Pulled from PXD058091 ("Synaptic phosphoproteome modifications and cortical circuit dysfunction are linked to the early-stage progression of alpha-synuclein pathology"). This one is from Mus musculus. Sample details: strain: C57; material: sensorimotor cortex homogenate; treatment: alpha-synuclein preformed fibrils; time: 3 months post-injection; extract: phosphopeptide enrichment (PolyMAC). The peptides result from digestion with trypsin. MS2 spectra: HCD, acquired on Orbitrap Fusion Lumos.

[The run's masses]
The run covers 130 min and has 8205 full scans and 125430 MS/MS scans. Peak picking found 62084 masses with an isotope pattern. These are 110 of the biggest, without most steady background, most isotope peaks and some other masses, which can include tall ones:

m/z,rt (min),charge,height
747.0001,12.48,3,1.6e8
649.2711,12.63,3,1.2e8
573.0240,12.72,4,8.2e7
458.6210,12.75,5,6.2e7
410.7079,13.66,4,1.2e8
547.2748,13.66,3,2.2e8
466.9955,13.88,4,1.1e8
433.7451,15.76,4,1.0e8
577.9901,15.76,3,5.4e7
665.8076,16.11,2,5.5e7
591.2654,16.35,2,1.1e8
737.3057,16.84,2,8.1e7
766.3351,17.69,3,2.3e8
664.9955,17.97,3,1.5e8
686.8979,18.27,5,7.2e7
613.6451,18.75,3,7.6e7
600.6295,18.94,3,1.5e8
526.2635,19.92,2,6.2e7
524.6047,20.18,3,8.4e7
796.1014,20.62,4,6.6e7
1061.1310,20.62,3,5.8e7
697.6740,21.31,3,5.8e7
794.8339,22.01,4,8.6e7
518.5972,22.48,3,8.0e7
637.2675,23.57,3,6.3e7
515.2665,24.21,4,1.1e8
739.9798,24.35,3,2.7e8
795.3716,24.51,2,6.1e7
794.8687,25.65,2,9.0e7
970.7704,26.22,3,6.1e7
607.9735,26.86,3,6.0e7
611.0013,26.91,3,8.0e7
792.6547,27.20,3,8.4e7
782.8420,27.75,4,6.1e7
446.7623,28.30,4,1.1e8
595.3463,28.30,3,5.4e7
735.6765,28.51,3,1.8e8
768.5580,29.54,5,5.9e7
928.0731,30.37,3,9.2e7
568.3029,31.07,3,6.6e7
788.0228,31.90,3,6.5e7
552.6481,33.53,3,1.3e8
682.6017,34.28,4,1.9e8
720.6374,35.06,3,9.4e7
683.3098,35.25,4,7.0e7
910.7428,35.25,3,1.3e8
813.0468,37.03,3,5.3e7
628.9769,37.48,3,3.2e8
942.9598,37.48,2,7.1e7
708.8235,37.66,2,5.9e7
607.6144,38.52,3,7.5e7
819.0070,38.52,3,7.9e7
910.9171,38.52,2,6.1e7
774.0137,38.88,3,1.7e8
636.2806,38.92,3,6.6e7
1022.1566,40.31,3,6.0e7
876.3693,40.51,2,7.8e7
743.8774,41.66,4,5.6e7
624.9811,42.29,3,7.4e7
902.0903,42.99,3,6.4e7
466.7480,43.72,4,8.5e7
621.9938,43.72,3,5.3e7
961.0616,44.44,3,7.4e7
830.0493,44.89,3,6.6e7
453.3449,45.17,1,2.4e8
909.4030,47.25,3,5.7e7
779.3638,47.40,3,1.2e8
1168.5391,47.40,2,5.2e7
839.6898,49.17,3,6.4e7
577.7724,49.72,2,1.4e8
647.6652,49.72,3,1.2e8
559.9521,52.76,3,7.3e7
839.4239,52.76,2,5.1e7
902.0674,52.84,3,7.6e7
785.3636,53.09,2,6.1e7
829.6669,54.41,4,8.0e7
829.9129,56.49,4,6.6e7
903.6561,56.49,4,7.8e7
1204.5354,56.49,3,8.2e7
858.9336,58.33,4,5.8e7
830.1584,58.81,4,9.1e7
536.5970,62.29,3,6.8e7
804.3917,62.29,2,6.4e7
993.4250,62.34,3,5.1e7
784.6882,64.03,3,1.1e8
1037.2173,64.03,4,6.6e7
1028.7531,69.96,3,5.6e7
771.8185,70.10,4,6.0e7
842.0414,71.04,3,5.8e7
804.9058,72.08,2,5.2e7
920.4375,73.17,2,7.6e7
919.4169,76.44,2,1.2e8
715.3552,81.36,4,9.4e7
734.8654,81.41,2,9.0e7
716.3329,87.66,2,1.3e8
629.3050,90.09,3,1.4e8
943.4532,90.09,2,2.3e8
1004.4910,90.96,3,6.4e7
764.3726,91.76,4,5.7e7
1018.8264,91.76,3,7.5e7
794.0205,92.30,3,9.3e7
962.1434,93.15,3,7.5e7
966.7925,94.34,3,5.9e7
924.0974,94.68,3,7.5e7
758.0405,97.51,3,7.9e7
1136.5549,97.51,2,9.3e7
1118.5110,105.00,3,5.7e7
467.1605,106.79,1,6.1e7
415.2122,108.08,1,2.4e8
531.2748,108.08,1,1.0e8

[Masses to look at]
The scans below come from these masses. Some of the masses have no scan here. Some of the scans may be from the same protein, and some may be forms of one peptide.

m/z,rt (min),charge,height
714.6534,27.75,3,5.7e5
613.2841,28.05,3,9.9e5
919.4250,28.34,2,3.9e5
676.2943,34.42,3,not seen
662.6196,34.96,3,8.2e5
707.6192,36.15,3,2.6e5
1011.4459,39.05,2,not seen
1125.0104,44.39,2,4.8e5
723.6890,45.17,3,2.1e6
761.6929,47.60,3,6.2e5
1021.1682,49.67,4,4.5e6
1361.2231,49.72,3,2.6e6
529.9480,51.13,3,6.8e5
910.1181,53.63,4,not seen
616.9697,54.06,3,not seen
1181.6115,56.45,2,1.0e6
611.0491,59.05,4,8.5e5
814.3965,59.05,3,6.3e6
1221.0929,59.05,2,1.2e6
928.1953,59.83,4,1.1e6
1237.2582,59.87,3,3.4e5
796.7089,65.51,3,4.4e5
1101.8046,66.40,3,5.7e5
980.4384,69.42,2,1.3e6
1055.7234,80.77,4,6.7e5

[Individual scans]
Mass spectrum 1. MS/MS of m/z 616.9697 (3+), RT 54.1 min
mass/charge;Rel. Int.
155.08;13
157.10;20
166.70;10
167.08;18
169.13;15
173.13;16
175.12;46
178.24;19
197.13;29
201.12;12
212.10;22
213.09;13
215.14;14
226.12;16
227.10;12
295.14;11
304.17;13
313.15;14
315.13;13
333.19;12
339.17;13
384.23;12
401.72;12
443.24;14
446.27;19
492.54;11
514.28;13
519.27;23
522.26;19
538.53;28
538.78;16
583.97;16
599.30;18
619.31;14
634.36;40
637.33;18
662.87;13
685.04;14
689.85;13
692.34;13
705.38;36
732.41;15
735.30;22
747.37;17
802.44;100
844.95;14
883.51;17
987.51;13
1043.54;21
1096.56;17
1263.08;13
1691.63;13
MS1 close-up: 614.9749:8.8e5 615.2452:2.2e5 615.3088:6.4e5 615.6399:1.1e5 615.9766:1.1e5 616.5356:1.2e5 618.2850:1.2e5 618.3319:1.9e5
Identified fragments: y1 +R 175.12 | y3 +SA 333.19 | y4 +I 446.27 | y6 +ST 634.36 | y7 +A 705.38 | y8 +P 802.44 | y8^2 401.72 | b7 735.30 | y9-18^2 443.24 | y11-18 1096.56 | b2-98 167.08 | b7-98 637.33 | internal PNT-18 295.14 | internal PNT 313.15
Top hit: S[Phospho]PSLGNVPNTPASTISAR 0.85
Source protein: Centrosomal protein of 170 kDa protein B (Cep170b, Q80U49)

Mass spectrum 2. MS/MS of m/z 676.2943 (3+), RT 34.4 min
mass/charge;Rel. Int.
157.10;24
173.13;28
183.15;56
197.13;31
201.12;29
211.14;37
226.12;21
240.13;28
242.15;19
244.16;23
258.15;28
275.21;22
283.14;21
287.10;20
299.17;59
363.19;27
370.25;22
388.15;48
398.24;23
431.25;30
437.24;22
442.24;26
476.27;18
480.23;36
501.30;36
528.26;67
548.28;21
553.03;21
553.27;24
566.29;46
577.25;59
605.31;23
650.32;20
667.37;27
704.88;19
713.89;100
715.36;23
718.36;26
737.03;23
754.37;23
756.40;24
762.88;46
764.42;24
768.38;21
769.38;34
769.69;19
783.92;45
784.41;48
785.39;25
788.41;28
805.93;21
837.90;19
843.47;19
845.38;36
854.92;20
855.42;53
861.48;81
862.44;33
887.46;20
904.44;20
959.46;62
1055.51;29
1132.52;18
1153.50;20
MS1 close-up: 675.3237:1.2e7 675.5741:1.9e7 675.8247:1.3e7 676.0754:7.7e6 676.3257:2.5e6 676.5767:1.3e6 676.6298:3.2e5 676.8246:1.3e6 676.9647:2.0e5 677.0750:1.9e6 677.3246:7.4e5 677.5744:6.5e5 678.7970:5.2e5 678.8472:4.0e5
Identified fragments: y3 +SEK 363.19 | y4 +I 476.27 | y5 +E 605.31 | y6 +Y 768.38 | y7 +S 855.42 | y10 +GGY 1132.52 | y2-18 258.15 | b4-98 442.24
Top hit: TTRT[Phospho]PEEGGYSYEISEK 0.50 or T[Phospho]TRTPEEGGYSYEISEK 0.25 or TT[Phospho]RTPEEGGYSYEISEK 0.10
Localization is not certain.
Source protein: Microtubule-associated protein 1B (Map1b, P14873)

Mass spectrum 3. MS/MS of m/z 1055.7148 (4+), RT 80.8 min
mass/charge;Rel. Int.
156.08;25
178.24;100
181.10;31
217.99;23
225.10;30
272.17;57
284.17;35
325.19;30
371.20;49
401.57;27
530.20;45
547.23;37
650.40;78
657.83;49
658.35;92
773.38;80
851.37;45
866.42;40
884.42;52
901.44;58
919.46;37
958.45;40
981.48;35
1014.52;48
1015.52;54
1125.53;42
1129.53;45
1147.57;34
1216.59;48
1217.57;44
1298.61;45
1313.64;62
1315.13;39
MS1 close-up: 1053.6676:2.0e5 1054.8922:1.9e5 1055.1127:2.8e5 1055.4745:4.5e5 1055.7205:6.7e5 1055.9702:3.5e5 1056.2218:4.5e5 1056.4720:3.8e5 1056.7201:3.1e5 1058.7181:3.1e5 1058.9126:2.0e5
Identified fragments: y2 +HK 284.17 | y3 +S 371.20 | y6 +SSL 658.35 | y7 +D 773.38 | y8 +Q 901.44 | y9 +I 1014.52 | y10 +D 1129.53 | y11 +S 1216.59 | y12 +P 1313.64 | y8-17 884.42 | b5-98 547.23 | y9 isotope 1015.52
Top hit: QS[Phospho]PDHPT[Phospho]LGASVLHITEN[Deamidated]GPTEVDYSPSDIQDSSLSHK 0.50 or QS[Phospho]PDHPTLGASVLHITENGPTEVDYS[Phospho]PSDIQDSSLSHK selected as M+1 0.15
Source protein: Microtubule-associated protein 1B (Map1b, P14873), if the peptide is right

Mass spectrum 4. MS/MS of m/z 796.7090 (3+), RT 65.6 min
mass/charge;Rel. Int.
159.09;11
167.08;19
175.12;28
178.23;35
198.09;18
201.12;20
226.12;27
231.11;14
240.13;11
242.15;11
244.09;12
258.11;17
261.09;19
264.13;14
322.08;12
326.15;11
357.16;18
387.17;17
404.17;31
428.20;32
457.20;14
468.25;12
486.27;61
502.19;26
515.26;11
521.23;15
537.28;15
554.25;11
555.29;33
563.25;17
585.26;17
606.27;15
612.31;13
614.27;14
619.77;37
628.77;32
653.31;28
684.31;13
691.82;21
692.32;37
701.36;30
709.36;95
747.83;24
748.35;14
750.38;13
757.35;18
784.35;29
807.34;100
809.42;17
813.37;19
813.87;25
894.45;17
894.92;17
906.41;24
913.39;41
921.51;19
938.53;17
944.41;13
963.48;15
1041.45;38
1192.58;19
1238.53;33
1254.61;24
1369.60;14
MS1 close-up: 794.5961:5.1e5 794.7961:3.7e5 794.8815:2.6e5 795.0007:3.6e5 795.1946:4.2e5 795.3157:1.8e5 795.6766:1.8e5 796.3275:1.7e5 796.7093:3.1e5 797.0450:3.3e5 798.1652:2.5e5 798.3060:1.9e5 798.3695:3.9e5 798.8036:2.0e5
Identified fragments: y5 486.27 | y8 +PGS[Phospho] 807.34 | y8^2 404.17 | y9 +V 906.41 | b3 +APG 226.12 | b4 +M 357.16 | b5 +A 428.20 | b7 +PQ 653.31 | b8 +M 784.35 | b9 +E 913.39 | b10 +Q 1041.45 | y6-98 555.29 | y7-98 612.31 | y8-98 709.36 | b12-18 1238.53 | internal SL 201.12 | internal EQ 258.11 | internal ME 261.09 | internal PGS[Phospho] 322.08
Top hit: APGMAPQMEQQSLLVPGS[Phospho]PGGQK 0.95
Source protein: Centrosomal protein of 170 kDa protein B (Cep170b, Q80U49)

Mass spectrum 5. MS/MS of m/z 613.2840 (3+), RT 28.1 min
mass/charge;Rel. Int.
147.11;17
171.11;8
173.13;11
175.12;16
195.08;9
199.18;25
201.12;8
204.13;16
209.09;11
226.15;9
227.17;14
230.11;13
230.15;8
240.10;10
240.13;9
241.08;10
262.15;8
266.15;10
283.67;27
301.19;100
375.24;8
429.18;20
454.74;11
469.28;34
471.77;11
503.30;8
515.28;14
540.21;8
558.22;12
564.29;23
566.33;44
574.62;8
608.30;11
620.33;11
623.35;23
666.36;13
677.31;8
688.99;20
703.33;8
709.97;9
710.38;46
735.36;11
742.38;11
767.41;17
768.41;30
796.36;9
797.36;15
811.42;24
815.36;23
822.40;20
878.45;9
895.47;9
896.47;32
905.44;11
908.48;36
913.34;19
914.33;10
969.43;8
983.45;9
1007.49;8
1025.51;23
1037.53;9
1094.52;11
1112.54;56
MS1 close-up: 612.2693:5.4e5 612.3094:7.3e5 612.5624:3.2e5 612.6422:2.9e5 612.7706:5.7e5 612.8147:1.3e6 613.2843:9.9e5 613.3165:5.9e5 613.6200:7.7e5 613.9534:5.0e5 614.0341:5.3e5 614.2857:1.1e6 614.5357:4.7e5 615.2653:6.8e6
Identified fragments: y1 +K 147.11 | y2 +G 204.13 | y3 +P 301.19 | y5 +PA 469.28 | y6 +P 566.33 | y6^2 283.67 | y7 +G 623.35 | y8 +S 710.38 | y9 +T 811.42 | y10 +P 908.48 | y10^2 454.74 | y11 +E 1037.53 | b2-18 240.10 | b2-17 241.08 | b7-17 913.34 | a2 230.11 | internal PPA 266.15
Top hit: QES[Phospho]FTKEPTSGPPAPGK 0.65 or QESFT[Phospho]KEPTSGPPAPGK 0.35
Localization is not certain.
Source protein: Centrosomal protein of 170 kDa protein B (Cep170b, Q80U49)

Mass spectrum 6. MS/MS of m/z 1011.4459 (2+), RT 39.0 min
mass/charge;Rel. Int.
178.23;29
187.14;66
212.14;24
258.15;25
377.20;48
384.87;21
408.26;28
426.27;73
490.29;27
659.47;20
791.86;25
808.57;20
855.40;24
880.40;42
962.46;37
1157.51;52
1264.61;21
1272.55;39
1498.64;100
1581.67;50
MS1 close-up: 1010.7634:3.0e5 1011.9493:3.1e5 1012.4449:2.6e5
Identified fragments: y3 +TEK 377.20 | y4 +I 490.29 | y7 +TC[Carbamidomethyl]E 880.40 | y10 +GGY 1157.51 | y11 +D 1272.55 | y13 +PE 1498.64 | y2-18 258.15 | y14-98 1581.67 | y15-98^2 855.40 | b4-98 426.27 | a2 187.14 | precursor-98^2 962.46
Top hit: TIKT[Phospho]PEDGGYTC[Carbamidomethyl]EITEK 0.98
Source protein: Microtubule-associated protein 1B (Map1b, P14873)

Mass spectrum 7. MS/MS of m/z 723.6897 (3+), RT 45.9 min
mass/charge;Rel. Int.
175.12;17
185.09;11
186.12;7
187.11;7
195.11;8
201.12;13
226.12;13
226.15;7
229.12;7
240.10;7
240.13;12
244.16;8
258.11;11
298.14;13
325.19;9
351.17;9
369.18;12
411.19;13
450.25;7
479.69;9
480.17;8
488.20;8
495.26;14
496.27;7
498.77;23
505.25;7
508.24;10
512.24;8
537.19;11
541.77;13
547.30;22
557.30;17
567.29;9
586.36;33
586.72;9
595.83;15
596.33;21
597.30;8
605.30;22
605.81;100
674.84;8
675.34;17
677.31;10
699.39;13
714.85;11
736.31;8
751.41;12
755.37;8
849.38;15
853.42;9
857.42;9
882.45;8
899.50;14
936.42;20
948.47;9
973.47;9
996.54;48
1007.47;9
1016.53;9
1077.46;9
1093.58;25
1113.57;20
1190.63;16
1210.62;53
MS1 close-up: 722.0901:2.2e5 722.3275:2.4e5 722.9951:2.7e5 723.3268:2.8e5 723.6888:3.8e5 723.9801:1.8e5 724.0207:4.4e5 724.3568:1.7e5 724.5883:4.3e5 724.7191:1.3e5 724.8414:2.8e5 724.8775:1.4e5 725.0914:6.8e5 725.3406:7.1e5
Identified fragments: y5 586.36 | y8 +PTD 899.50 | y8^2 450.25 | y9 +P 996.54 | y9^2 498.77 | y10 +P 1093.58 | y10^2 547.30 | y11 +P 1190.63 | y11^2 595.83 | y8-17 882.45 | b6-98 495.26 | internal PPPTD 508.24 | internal PPPPTD 605.30 | y11^2 isotope 596.33
Top hit: GASPVT[Phospho]PSTTPPPPTDPQLTK 0.40 or GAS[Phospho]PVTPSTTPPPPTDPQLTK 0.30 or GASPVTPSTT[Phospho]PPPPTDPQLTK 0.10 or GASPVTPS[Phospho]TTPPPPTDPQLTK 0.05
Localization is not certain.
Source protein: Centrosomal protein of 170 kDa protein B (Cep170b, Q80U49)

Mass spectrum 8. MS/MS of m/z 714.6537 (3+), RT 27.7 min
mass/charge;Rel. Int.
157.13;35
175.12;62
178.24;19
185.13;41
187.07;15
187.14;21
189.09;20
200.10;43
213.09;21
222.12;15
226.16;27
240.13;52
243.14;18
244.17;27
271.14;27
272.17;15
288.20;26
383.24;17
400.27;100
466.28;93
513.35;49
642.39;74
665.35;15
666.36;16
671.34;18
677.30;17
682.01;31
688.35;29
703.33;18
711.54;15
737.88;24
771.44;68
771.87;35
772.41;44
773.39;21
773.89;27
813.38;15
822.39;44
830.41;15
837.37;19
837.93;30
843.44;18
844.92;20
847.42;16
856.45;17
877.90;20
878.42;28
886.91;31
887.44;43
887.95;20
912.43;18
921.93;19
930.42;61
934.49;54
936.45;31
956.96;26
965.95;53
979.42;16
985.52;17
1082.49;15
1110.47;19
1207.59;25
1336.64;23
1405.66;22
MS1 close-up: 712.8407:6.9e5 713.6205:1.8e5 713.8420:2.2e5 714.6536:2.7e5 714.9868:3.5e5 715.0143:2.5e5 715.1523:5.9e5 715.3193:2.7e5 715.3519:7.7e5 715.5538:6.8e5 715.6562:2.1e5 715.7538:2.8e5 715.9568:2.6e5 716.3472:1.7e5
Identified fragments: y1 +R 175.12 | y3 +PK 400.27 | y4 +L 513.35 | y5 +E 642.39 | y6 +E 771.44 | y7 +Y 934.49 | y10 +GSE 1207.59 | y11 +E 1336.64 | y16^2 979.42 | b2 +IA 185.13 | y3-17 383.24 | y12-98 1405.66 | y12-98^2 703.33 | y13-98^2 771.87 | y14-98^2 822.39 | y15-98^2 886.91 | y16-98^2 930.42 | y17-98^2 965.95 | b8-98 837.37 | b11-98 1110.47 | a2 157.13 | a3 244.17 | internal EG 187.07 | internal PK 226.16
Top hit: IASETHS[Phospho]EGSEYEELPKR 0.95
Source protein: Proline-rich coiled-coil 2B (Prrc2b, F8WHT3)

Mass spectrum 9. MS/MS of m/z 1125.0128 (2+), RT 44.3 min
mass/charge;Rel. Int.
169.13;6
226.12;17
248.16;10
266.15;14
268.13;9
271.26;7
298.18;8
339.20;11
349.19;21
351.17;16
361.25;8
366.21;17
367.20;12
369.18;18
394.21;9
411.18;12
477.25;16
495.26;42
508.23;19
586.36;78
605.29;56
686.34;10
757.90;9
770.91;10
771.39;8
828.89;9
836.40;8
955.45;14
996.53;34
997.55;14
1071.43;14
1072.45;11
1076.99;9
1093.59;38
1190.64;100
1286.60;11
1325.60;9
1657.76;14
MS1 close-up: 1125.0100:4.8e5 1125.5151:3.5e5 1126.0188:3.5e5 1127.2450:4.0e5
Identified fragments: y2 +TK 248.16 | y3 +L 361.25 | y5 +PQ 586.36 | y9 996.53 | y10 +P 1093.59 | y11 +P 1190.64 | y12^2 +T[Phospho] 686.34 | y15^2 +PST 828.89 | b5-18 394.21 | b6-98 495.26 | internal PQ 226.12 | internal PQL 339.20 | internal PPPPTD 605.29
Top hit: GASPVT[Phospho]PSTT[Phospho]PPPPTDPQLTK 0.30 or GAS[Phospho]PVTPSTT[Phospho]PPPPTDPQLTK 0.20 or GAS[Phospho]PVTPS[Phospho]TTPPPPTDPQLTK 0.10 or GASPVT[Phospho]PS[Phospho]TTPPPPTDPQLTK 0.10
Localization is not certain.
Source protein: Centrosomal protein of 170 kDa protein B (Cep170b, Q80U49), if the peptide is right

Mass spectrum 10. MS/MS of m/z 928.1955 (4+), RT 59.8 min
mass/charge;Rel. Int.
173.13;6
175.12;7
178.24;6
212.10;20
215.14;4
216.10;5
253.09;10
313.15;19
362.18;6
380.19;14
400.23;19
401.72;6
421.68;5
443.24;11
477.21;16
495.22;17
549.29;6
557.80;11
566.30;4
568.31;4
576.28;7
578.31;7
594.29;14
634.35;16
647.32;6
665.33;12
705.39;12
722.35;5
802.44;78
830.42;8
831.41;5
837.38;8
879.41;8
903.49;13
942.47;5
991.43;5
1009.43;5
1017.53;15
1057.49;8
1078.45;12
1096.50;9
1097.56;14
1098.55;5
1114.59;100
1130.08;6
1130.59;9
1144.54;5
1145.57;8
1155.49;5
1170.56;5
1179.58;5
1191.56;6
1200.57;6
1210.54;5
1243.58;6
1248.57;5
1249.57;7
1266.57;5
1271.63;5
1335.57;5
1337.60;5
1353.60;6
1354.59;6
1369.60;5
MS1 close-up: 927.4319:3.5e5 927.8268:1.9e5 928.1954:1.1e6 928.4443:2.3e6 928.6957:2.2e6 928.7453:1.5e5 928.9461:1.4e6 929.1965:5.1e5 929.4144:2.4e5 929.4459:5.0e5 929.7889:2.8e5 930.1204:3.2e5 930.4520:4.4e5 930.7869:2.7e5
Relative to scan 1, this peptide measures about 1860.87 Da heavier. The peaks in common include that scan's y1, y6, y7, y8 and y8^2.
Identified fragments: y1 +R 175.12 | y6 634.35 | y7 +A 705.39 | y8 +P 802.44 | y8^2 401.72 | y9 +T 903.49 | y10 +N 1017.53 | y11 +P 1114.59 | y11^2 557.80 | b3 +EIH 380.19 | b4 +D 495.22 | b5 +V 594.29 | b6 +A 665.33 | b7 +G 722.35 | b8 +D 837.38 | b10 +GD 1009.43 | b13 +SLG 1266.57 | b14 +S 1353.60 | y9-18^2 443.24 | y11-17 1097.56 | y23-17^2 1170.56 | b3-18 362.18 | b4-18 477.21 | b5-18 576.28 | b6-18 647.32 | b11-18 1078.45 | b14-18 1335.57 | a2 215.14 | a5 566.30 | internal PN 212.10 | internal NT 216.10 | internal HD 253.09 | internal PNT 313.15 | internal PSLGNV 568.31
Top hit: EIHDVAGDGDSLGSPGPTRS[Phospho]PSLGNVPNTPASTISAR 0.55 or EIHDVAGDGDSLGSPGPTRSPS[Phospho]LGNVPNTPASTISAR 0.15 or EIHDVAGDGDSLGSPGPT[Phospho]RSPSLGNVPNTPASTISAR 0.05 or EIHDVAGDGDSLGS[Phospho]PGPTRSPSLGNVPNTPASTISAR 0.05
Localization is not certain.
Source protein: Centrosomal protein of 170 kDa protein B (Cep170b, Q80U49)

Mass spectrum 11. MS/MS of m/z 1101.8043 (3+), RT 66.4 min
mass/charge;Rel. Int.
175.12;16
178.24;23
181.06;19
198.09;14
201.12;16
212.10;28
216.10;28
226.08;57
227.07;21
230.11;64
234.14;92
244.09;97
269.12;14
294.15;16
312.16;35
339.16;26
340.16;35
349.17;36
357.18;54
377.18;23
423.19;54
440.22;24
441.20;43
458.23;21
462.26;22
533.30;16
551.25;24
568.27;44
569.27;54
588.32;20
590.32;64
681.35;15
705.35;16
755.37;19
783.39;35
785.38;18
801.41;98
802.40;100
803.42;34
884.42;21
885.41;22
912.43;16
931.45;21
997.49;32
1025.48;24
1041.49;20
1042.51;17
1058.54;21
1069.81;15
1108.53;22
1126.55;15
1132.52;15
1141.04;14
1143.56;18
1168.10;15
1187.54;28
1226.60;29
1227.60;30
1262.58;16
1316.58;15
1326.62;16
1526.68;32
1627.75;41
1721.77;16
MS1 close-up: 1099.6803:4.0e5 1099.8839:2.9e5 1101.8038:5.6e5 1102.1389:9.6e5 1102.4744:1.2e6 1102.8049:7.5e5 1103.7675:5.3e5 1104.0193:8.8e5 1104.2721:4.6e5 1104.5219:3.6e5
Identified fragments: y2 +SK 234.14 | y3 +D 349.17 | y4 +L 462.26 | y5 +A 533.30 | y6 +G 590.32 | y8 +PN 801.41 | y11 +EQE 1187.54 | b2 +QD 244.09 | b3 +I 357.18 | b4 +T 458.23 | y8-18 783.39 | y9-18 912.43 | y10-17 1041.49 | y15-17 1526.68 | b2-18 226.08 | b2-17 227.07 | b3-18 339.16 | b4-18 440.22 | b4-17 441.20 | b5-18 568.27 | b5-17 569.27 | b6-18 681.35 | a2 216.10 | internal PN 212.10 | internal TQ 230.11 | internal PNG 269.12
Top hit: QDITQLEES[Phospho]IRADT[Phospho]PSGDEQEPNGALDSK 0.60 or QDITQLEES[Phospho]IRADTPS[Phospho]GDEQEPNGALDSK 0.15 or QDITQLEESIRADT[Phospho]PS[Phospho]GDEQEPNGALDSK 0.15
Localization is not certain.
Source protein: SRSF protein kinase 1 (Srpk1, O70551)

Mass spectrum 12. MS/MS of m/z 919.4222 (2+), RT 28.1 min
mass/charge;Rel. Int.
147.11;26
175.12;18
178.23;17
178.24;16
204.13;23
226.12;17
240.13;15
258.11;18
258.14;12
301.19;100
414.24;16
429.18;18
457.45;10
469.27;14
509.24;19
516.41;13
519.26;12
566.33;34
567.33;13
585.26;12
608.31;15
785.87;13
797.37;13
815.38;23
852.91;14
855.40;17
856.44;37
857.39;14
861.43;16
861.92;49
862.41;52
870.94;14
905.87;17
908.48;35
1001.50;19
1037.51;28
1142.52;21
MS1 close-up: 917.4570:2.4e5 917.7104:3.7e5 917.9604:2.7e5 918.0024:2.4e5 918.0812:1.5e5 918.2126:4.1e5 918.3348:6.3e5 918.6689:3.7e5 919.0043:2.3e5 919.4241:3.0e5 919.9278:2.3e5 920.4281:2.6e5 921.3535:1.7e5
Identified fragments: y1 +K 147.11 | y2 +G 204.13 | y3 +P 301.19 | y5 +PA 469.27 | y6 +P 566.33 | y10 908.48 | y11 +E 1037.51 | y16^2 855.40 | b2 +QE 258.11 | internal APG 226.12
Top hit: QESFT[Phospho]KEPTSGPPAPGK 0.55 or QES[Phospho]FTKEPTSGPPAPGK 0.45
Localization is not certain.
Source protein: Centrosomal protein of 170 kDa protein B (Cep170b, Q80U49)

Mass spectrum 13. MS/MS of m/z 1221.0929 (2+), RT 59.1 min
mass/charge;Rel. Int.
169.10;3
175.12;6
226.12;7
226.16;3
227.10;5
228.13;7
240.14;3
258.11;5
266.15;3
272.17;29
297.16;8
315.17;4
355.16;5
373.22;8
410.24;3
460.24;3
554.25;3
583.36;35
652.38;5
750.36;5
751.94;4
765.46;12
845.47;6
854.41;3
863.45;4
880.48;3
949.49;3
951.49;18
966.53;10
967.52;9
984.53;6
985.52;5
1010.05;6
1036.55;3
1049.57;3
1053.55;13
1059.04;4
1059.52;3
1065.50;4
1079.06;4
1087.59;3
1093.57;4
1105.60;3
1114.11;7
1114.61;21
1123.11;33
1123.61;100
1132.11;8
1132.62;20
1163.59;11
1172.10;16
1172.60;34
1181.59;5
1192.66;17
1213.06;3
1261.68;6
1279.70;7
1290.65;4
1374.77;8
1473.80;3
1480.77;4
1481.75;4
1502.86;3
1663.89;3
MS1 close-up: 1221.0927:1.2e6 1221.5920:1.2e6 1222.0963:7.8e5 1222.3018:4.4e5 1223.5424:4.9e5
Identified fragments: y1 +R 175.12 | y2 +P 272.17 | y3 +T 373.22 | y5 +PL 583.36 | y6 +S[Phospho] 750.36 | y7 +I 863.45 | y9 +SD 1065.50 | y11 +PK 1290.65 | b2 +VQ 228.13 | b3 +S 315.17 | b9 984.53 | y6-98 652.38 | y7-98 765.46 | y8-98 880.48 | y11-98 1192.66 | b3-18 297.16 | b4-18 410.24 | b9-18 966.53 | b9-17 967.52 | b10-98 1053.55 | b14-98 1480.77 | precursor-98^2 1172.10 | precursor-98^2 isotope 1172.60
Top hit: VQSLEGEKLS[Phospho]PKSDIS[Phospho]PLTPR 0.95
Source protein: Microtubule-associated protein 1B (Map1b, P14873)

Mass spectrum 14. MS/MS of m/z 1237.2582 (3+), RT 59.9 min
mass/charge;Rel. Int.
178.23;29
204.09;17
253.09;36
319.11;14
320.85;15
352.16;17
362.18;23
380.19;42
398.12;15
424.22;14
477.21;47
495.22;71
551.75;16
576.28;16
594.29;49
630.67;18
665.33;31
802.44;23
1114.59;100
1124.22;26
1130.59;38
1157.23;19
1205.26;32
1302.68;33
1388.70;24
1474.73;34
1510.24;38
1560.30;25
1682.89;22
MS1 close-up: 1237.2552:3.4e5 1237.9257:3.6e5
Identified fragments: y8 802.44 | y11 +PNT 1114.59 | b3 +EIH 380.19 | b4 +D 495.22 | b5 +V 594.29 | b6 +A 665.33 | b3-18 362.18 | b4-18 477.21 | b5-18 576.28 | internal HD 253.09 | internal HDV 352.16
Top hit: EIHDVAGDGDSLGSPGPTRS[Phospho]PSLGNVPNTPASTISAR 0.25 or EIHDVAGDGDSLGS[Phospho]PGPTRSPSLGNVPNTPASTISAR 0.10 or EIHDVAGDGDSLGSPGPTRSPS[Phospho]LGNVPNTPASTISAR 0.10 or EIHDVAGDGDS[Phospho]LGSPGPTRSPSLGNVPNTPASTISAR 0.05
Localization is not certain.
Source protein: Centrosomal protein of 170 kDa protein B (Cep170b, Q80U49), if the peptide is right

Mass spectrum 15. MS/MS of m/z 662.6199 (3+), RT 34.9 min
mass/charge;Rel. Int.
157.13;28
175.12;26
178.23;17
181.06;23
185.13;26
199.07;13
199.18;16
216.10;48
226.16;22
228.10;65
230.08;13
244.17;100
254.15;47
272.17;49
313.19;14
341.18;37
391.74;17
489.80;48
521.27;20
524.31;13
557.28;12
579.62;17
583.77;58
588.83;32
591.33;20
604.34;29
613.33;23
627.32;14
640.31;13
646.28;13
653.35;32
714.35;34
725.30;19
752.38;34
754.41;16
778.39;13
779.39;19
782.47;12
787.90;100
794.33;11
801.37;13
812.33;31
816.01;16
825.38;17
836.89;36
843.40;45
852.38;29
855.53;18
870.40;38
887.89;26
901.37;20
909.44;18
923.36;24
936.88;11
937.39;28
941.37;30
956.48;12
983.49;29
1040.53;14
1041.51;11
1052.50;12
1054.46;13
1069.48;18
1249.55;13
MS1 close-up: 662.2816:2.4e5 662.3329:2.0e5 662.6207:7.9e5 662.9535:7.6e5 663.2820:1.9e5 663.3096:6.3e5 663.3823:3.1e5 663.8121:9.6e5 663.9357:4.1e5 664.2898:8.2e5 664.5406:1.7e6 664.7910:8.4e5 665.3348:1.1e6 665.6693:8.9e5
Against scan 8, the neutral mass is about 156.10 Da lighter. Shared peaks include that scan's b2. Shifted by that mass, divided by the ion's charge: scan 8's y3 to 244.17 (y2 here), y7 to 778.39 (y6 here), y16^2 to 901.37 (y15^2 here).
Identified fragments: y2 +PK 244.17 | y6 778.39 | y15^2 901.37 | y16^2 +A 936.88 | b2 +IA 185.13 | y2-18 226.16 | y11-98 1249.55 | y15-98^2 852.38 | y16-98^2 887.89 | b3-18 254.15 | a2 157.13
Top hit: IASETHSEGS[Phospho]EYEELPK 0.60 or IASETHS[Phospho]EGSEYEELPK 0.25
Localization is not certain.
Source protein: Proline-rich coiled-coil 2B (Prrc2b, F8WHT3)

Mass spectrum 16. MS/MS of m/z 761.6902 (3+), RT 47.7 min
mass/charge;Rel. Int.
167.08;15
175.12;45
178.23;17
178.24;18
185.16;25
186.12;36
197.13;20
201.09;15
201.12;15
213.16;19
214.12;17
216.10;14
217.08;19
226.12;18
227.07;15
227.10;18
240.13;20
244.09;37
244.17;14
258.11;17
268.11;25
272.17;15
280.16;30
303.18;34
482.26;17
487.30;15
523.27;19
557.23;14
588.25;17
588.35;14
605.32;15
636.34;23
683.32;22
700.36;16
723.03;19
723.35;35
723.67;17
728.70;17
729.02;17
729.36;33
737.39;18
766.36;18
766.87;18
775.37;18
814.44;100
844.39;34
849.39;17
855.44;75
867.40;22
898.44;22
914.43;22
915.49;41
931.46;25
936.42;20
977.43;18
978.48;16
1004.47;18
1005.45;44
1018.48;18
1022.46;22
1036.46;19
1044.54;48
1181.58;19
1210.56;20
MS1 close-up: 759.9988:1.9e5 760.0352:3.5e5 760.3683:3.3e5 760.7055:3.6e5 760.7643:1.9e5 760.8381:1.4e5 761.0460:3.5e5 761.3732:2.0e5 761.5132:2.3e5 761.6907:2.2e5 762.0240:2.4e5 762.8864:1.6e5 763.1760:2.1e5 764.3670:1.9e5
Identified fragments: y1 +R 175.12 | y3 +AG 303.18 | y6 +ATL 588.35 | y8 +PE 814.44 | y9 +T 915.49 | y10 +E 1044.54 | y11 +H 1181.58 | b6 523.27 | b7 +L 636.34 | y7-17 700.36 | y13-18^2 683.32 | y15-98^2 775.37 | b11-98 1004.47 | precursor-98^3 729.02 | precursor-98^3 isotope 729.36
Top hit: GSGLAHLPS[Phospho]SN[Deamidated]HETPEATLAGR 0.75 or GSGLAHLPS[Phospho]SNHETPEATLAGR selected as M+1 0.05 or GSGLAHLPSS[Phospho]NHETPEATLAGR selected as M+1 0.05
Source protein: Centrosomal protein of 170 kDa protein B (Cep170b, Q80U49)

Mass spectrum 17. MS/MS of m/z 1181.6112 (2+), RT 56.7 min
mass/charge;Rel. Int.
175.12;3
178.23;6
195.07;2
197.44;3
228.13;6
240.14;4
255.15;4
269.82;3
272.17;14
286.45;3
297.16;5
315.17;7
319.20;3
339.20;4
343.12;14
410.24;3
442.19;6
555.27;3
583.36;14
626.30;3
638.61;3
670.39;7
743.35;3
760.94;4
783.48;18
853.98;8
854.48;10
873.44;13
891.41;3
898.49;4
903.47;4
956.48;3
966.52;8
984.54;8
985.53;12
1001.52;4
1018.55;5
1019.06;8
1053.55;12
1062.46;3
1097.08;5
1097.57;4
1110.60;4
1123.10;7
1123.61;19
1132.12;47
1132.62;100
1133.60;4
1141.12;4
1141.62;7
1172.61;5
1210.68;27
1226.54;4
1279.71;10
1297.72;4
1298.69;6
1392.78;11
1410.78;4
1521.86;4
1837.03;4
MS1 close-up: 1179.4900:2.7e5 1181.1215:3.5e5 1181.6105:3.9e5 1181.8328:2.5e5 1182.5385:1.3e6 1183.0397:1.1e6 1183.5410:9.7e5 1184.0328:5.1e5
Identified fragments: y1 +R 175.12 | y2 +P 272.17 | y5 +PLT 583.36 | y6 +S 670.39 | y7 +I 783.48 | y8 +D 898.49 | y9 +S 985.53 | y11 +PK 1210.68 | b2 +VQ 228.13 | b3 +S 315.17 | b7 743.35 | b9 +KL 984.54 | y2-17 255.15 | y12-98 1279.71 | y13-98 1392.78 | y14-98^2 760.94 | y16-98^2 853.98 | y19-98^2 1018.55 | b3-18 297.16 | b4-18 410.24 | b9-18 966.52 | b10-98 1053.55 | precursor-98^2 1132.12 | precursor-17^2 1172.61 | y16-98^2 isotope 854.48 | y19-98^2 isotope 1019.06 | precursor-98^2 isotope 1132.62
Top hit: VQSLEGEKLS[Phospho]PKSDISPLTPR selected as M+1 0.99
Source protein: Microtubule-associated protein 1B (Map1b, P14873)

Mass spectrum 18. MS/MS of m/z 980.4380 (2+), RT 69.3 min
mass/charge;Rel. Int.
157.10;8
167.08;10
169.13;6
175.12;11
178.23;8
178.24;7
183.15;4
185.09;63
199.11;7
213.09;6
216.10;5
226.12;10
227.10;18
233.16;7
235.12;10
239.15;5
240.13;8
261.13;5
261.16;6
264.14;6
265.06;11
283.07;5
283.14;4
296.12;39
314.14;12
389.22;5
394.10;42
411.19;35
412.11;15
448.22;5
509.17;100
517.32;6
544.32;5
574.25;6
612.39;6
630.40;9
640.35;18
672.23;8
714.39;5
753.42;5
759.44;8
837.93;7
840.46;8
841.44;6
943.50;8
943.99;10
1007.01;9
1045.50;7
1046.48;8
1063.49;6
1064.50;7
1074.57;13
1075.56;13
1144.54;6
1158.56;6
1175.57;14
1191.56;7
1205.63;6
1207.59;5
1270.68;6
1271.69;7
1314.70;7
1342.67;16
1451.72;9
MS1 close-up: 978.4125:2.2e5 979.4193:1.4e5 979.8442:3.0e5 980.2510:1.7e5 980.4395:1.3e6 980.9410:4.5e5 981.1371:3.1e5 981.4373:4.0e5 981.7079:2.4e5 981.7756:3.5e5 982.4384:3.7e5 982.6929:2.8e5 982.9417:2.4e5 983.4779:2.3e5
Identified fragments: y2 +S[Phospho]P 283.07 | y3 +E 412.11 | y4 +P 509.17 | y5 +Y 672.23 | b2 +LF 261.16 | b3 +Q 389.22 | b4 +K 517.32 | b5 +L 630.40 | b6 +E 759.44 | b10 1175.57 | b12 +LY 1451.72 | y2-98 185.09 | y2-18 265.06 | y3-98 314.14 | y3-18 394.10 | y4-98 411.19 | y5-98 574.25 | b5-18 612.39 | b10-17 1158.56 | a2 233.16 | internal PE-28 199.11 | internal PE 227.10 | internal YP 261.13
Top hit: LFQKLEEN[Deamidated]GDLYPES[Phospho]P 0.90
Source protein: WD repeat-containing protein 41 (Wdr41, Q3UDP0)

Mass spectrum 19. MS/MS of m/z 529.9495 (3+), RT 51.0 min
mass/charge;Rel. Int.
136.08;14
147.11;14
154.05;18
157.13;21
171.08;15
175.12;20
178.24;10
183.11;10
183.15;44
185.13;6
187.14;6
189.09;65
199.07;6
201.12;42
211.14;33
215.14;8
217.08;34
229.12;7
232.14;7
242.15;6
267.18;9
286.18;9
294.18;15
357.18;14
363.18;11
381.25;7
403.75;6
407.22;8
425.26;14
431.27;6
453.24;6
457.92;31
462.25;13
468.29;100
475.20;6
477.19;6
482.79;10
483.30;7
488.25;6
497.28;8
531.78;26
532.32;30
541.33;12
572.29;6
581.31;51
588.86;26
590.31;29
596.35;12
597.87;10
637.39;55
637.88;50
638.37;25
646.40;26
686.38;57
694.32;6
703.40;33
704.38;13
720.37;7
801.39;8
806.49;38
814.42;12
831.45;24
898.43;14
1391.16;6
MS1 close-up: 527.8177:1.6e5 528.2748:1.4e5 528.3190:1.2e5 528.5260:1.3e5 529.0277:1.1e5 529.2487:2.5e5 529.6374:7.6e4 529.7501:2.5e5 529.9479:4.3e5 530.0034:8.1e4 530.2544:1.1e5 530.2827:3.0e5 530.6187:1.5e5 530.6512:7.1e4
Identified fragments: y1 +R 175.12 | y4 +PPV 468.29 | y9^2 531.78 | y10^2 +V 581.31 | y12^2 +PL 686.38 | y12^3 457.92 | b2 +SE 217.08 | y9-98^2 482.79 | y10-98^2 532.32 | y11-98^2 588.86 | y12-98^2 637.39 | b2-18 199.07 | a2 189.09 | precursor-98^3 497.28 | internal PPV 294.18 | internal T[Phospho]PPV 475.20
Top hit: SEPLVSGIRT[Phospho]PPVR 0.65 or SEPLVS[Phospho]GIRTPPVR 0.35
Localization is not certain.
Source protein: Phosphatase and actin regulator 3 (Phactr3, Q8BYK5)

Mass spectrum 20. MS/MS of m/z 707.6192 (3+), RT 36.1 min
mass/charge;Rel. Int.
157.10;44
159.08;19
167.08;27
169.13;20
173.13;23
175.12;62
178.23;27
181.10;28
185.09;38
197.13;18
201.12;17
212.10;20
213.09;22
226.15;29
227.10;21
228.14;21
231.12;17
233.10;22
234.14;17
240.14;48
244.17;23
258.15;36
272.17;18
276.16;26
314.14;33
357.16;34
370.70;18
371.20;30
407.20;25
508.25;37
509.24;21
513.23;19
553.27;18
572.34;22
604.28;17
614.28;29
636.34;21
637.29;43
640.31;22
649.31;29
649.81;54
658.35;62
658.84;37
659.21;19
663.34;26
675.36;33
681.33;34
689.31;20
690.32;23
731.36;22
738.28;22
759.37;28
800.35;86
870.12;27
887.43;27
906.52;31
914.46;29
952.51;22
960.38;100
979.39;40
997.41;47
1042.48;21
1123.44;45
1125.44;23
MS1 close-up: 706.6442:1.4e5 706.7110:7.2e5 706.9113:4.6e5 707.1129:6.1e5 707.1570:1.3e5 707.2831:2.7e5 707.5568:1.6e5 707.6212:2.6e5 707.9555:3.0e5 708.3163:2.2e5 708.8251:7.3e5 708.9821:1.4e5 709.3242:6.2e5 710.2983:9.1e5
Identified fragments: y2 +EK 276.16 | y3 +M 407.20 | y4 +T 508.25 | y5 +E 637.29 | y6 +Y 800.35 | y7 +C[Carbamidomethyl] 960.38 | y8 +Y 1123.44 | b6 738.28 | b9 +TSA 997.41 | y2-18 258.15 | b2-18 185.09 | b6-98 640.31 | b9-18 979.39 | internal PDT 314.14
Top hit: TTRS[Phospho]PDTSAYC[Carbamidomethyl]YETMEK selected as M+1 0.55 or TT[Phospho]RSPDTSAYC[Carbamidomethyl]YETMEK selected as M+1 0.20 or T[Phospho]TRSPDTSAYC[Carbamidomethyl]YETMEK selected as M+1 0.20
Localization is not certain.
Source protein: Microtubule-associated protein 1B (Map1b, P14873)

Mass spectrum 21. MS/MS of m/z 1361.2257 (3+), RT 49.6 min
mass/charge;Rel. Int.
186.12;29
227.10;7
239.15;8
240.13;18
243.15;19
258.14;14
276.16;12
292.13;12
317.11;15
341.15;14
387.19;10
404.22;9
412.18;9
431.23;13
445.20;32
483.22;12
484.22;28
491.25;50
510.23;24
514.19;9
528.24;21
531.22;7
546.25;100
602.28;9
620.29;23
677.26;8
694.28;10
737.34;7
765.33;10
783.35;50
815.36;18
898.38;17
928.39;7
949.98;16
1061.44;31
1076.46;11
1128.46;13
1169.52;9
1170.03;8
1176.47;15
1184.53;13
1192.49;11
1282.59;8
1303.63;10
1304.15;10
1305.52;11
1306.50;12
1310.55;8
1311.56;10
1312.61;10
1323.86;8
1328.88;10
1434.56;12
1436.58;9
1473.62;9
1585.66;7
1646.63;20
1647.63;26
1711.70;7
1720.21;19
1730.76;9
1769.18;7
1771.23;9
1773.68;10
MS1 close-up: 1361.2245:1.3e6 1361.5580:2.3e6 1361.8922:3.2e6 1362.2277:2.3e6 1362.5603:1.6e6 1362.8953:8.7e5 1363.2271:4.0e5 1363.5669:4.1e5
Identified fragments: y2 +EK 276.16 | y3 +Q 404.22 | y4 +S 491.25 | y5 +E 620.29 | y6 +Y 783.35 | y7 +D 898.38 | y8 +Y 1061.44 | y8^2 531.22 | y9 +D 1176.47 | y10 +E 1305.52 | y11 +E 1434.56 | y13 +PD 1646.63 | y29^2 1720.21 | b4 317.11 | b5 +K 445.20 | b6 +T 546.25 | b9 +PGD 815.36 | b11 +FN 1076.46 | b13 +YA 1310.55 | b14 +Y 1473.62 | y2-18 258.14 | y3-17 387.19 | y5-18 602.28 | y6-18 765.33 | b6-18 528.24 | b23-98^2 1169.52 | internal GK 186.12 | internal PE 227.10 | internal GGK 243.15 | internal YQ 292.13 | internal PEN 341.15 | internal PENA 412.18 | internal PENAA 483.22 | internal PGDFNY 694.28 | b13 isotope 1311.56 | y13 isotope 1647.63
Top hit: DSGGKTPGDFNYAYQKPENAAGS[Phospho]PDEEDYDYESQEK 0.99
Source protein: Microtubule-associated protein 1B (Map1b, P14873)

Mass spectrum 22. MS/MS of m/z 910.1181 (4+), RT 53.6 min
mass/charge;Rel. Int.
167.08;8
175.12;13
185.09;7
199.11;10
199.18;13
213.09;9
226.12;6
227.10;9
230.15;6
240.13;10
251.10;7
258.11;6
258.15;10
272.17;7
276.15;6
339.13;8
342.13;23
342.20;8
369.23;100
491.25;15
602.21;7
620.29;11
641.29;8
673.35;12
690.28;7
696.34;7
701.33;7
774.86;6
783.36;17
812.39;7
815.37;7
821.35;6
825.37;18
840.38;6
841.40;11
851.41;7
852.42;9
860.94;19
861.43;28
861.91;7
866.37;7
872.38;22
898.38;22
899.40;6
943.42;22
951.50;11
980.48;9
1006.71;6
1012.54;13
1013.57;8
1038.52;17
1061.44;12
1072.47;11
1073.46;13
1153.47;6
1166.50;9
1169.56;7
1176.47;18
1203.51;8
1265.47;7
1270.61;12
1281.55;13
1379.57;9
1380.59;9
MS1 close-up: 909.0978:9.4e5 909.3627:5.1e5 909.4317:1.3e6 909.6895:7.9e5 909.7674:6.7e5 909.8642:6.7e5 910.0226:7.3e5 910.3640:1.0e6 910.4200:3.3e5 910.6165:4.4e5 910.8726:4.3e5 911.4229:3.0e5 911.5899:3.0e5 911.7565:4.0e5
Compared with scan 21, this peptide measures about 444.21 Da lighter. The peaks in common include that scan's y2, y4, y5, y6, y7, y8 and y9.
Identified fragments: y2 +EK 276.15 | y4 +SQ 491.25 | y5 +E 620.29 | y6 +Y 783.36 | y7 +D 898.38 | y8 +Y 1061.44 | y9 +D 1176.47 | b2 +TP 199.11 | b8 866.37 | y2-18 258.15 | b15-17^2 840.38
Top hit: TPGDFNYAYQKPENAAGS[Phospho]PDEEDYDYESQEK 0.70 or TPGDFNYAY[Phospho]QKPENAAGSPDEEDYDYESQEK 0.15
Localization is not certain.
Source protein: Microtubule-associated protein 1B (Map1b, P14873)

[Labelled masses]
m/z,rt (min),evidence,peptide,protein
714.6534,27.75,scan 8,IASETHS[Phospho]EGSEYEELPKR,Prrc2b
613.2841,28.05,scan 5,QES[Phospho]FTKEPTSGPPAPGK (site uncertain),Cep170b
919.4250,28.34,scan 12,QESFT[Phospho]KEPTSGPPAPGK (site uncertain),Cep170b
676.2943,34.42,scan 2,TTRT[Phospho]PEEGGYSYEISEK (site uncertain),Map1b
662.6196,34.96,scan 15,IASETHSEGS[Phospho]EYEELPK (site uncertain),Prrc2b
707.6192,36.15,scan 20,TTRS[Phospho]PDTSAYC[Carbamidomethyl]YETMEK selected as M+1 (site uncertain),Map1b
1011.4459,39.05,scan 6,TIKT[Phospho]PEDGGYTC[Carbamidomethyl]EITEK,Map1b
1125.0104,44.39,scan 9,GASPVT[Phospho]PSTT[Phospho]PPPPTDPQLTK (only a guess),"Cep170b, if the peptide is right"
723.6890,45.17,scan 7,GASPVT[Phospho]PSTTPPPPTDPQLTK (site uncertain),Cep170b
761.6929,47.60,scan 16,GSGLAHLPS[Phospho]SN[Deamidated]HETPEATLAGR (modification uncertain),Cep170b
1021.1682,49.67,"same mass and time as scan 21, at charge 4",DSGGKTPGDFNYAYQKPENAAGS[Phospho]PDEEDYDYESQEK,Map1b
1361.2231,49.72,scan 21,DSGGKTPGDFNYAYQKPENAAGS[Phospho]PDEEDYDYESQEK,Map1b
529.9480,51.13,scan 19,SEPLVSGIRT[Phospho]PPVR (site uncertain),Phactr3
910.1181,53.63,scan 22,TPGDFNYAYQKPENAAGS[Phospho]PDEEDYDYESQEK (site uncertain),Map1b
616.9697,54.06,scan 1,S[Phospho]PSLGNVPNTPASTISAR,Cep170b
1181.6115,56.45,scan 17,VQSLEGEKLS[Phospho]PKSDISPLTPR selected as M+1,Map1b
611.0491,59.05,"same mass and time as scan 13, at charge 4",VQSLEGEKLS[Phospho]PKSDIS[Phospho]PLTPR,Map1b
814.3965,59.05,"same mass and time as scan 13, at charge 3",VQSLEGEKLS[Phospho]PKSDIS[Phospho]PLTPR,Map1b
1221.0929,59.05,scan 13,VQSLEGEKLS[Phospho]PKSDIS[Phospho]PLTPR,Map1b
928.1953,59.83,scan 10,EIHDVAGDGDSLGSPGPTRS[Phospho]PSLGNVPNTPASTISAR (site uncertain),Cep170b
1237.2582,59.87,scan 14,EIHDVAGDGDSLGSPGPTRS[Phospho]PSLGNVPNTPASTISAR (only a guess),"Cep170b, if the peptide is right"
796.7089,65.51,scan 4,APGMAPQMEQQSLLVPGS[Phospho]PGGQK,Cep170b
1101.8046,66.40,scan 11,QDITQLEES[Phospho]IRADT[Phospho]PSGDEQEPNGALDSK (site uncertain),Srpk1
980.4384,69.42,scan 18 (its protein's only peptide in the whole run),LFQKLEEN[Deamidated]GDLYPES[Phospho]P,Wdr41 (rests on one peptide)
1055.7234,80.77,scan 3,QS[Phospho]PDHPT[Phospho]LGASVLHITEN[Deamidated]GPTEVDYSPSDIQDSSLSHK (only a guess),"Map1b, if the peptide is right"

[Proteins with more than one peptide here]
- Scans 1, 4, 5, 7, 10, 12 and 16: 6 peptides of Centrosomal protein of 170 kDa protein B (Cep170b, Q80U49). These scans cover residues 532-552, 636-658, 860-876, 1041-1062 and 1328-1364 of its 1574 residues. Scans 9 and 14 may belong here too.
- Scans 2, 6, 13, 17, 20, 21 and 22: 6 peptides of Microtubule-associated protein 1B (Map1b, P14873). These scans cover residues 1766-1786, 1855-1890, 1925-1958 and 2027-2043 of its 2464 residues. Scan 3 may belong here too.
- Scans 8 and 15: 2 peptides of Proline-rich coiled-coil 2B (Prrc2b, F8WHT3). These scans cover residues 1145-1162 of its 2230 residues.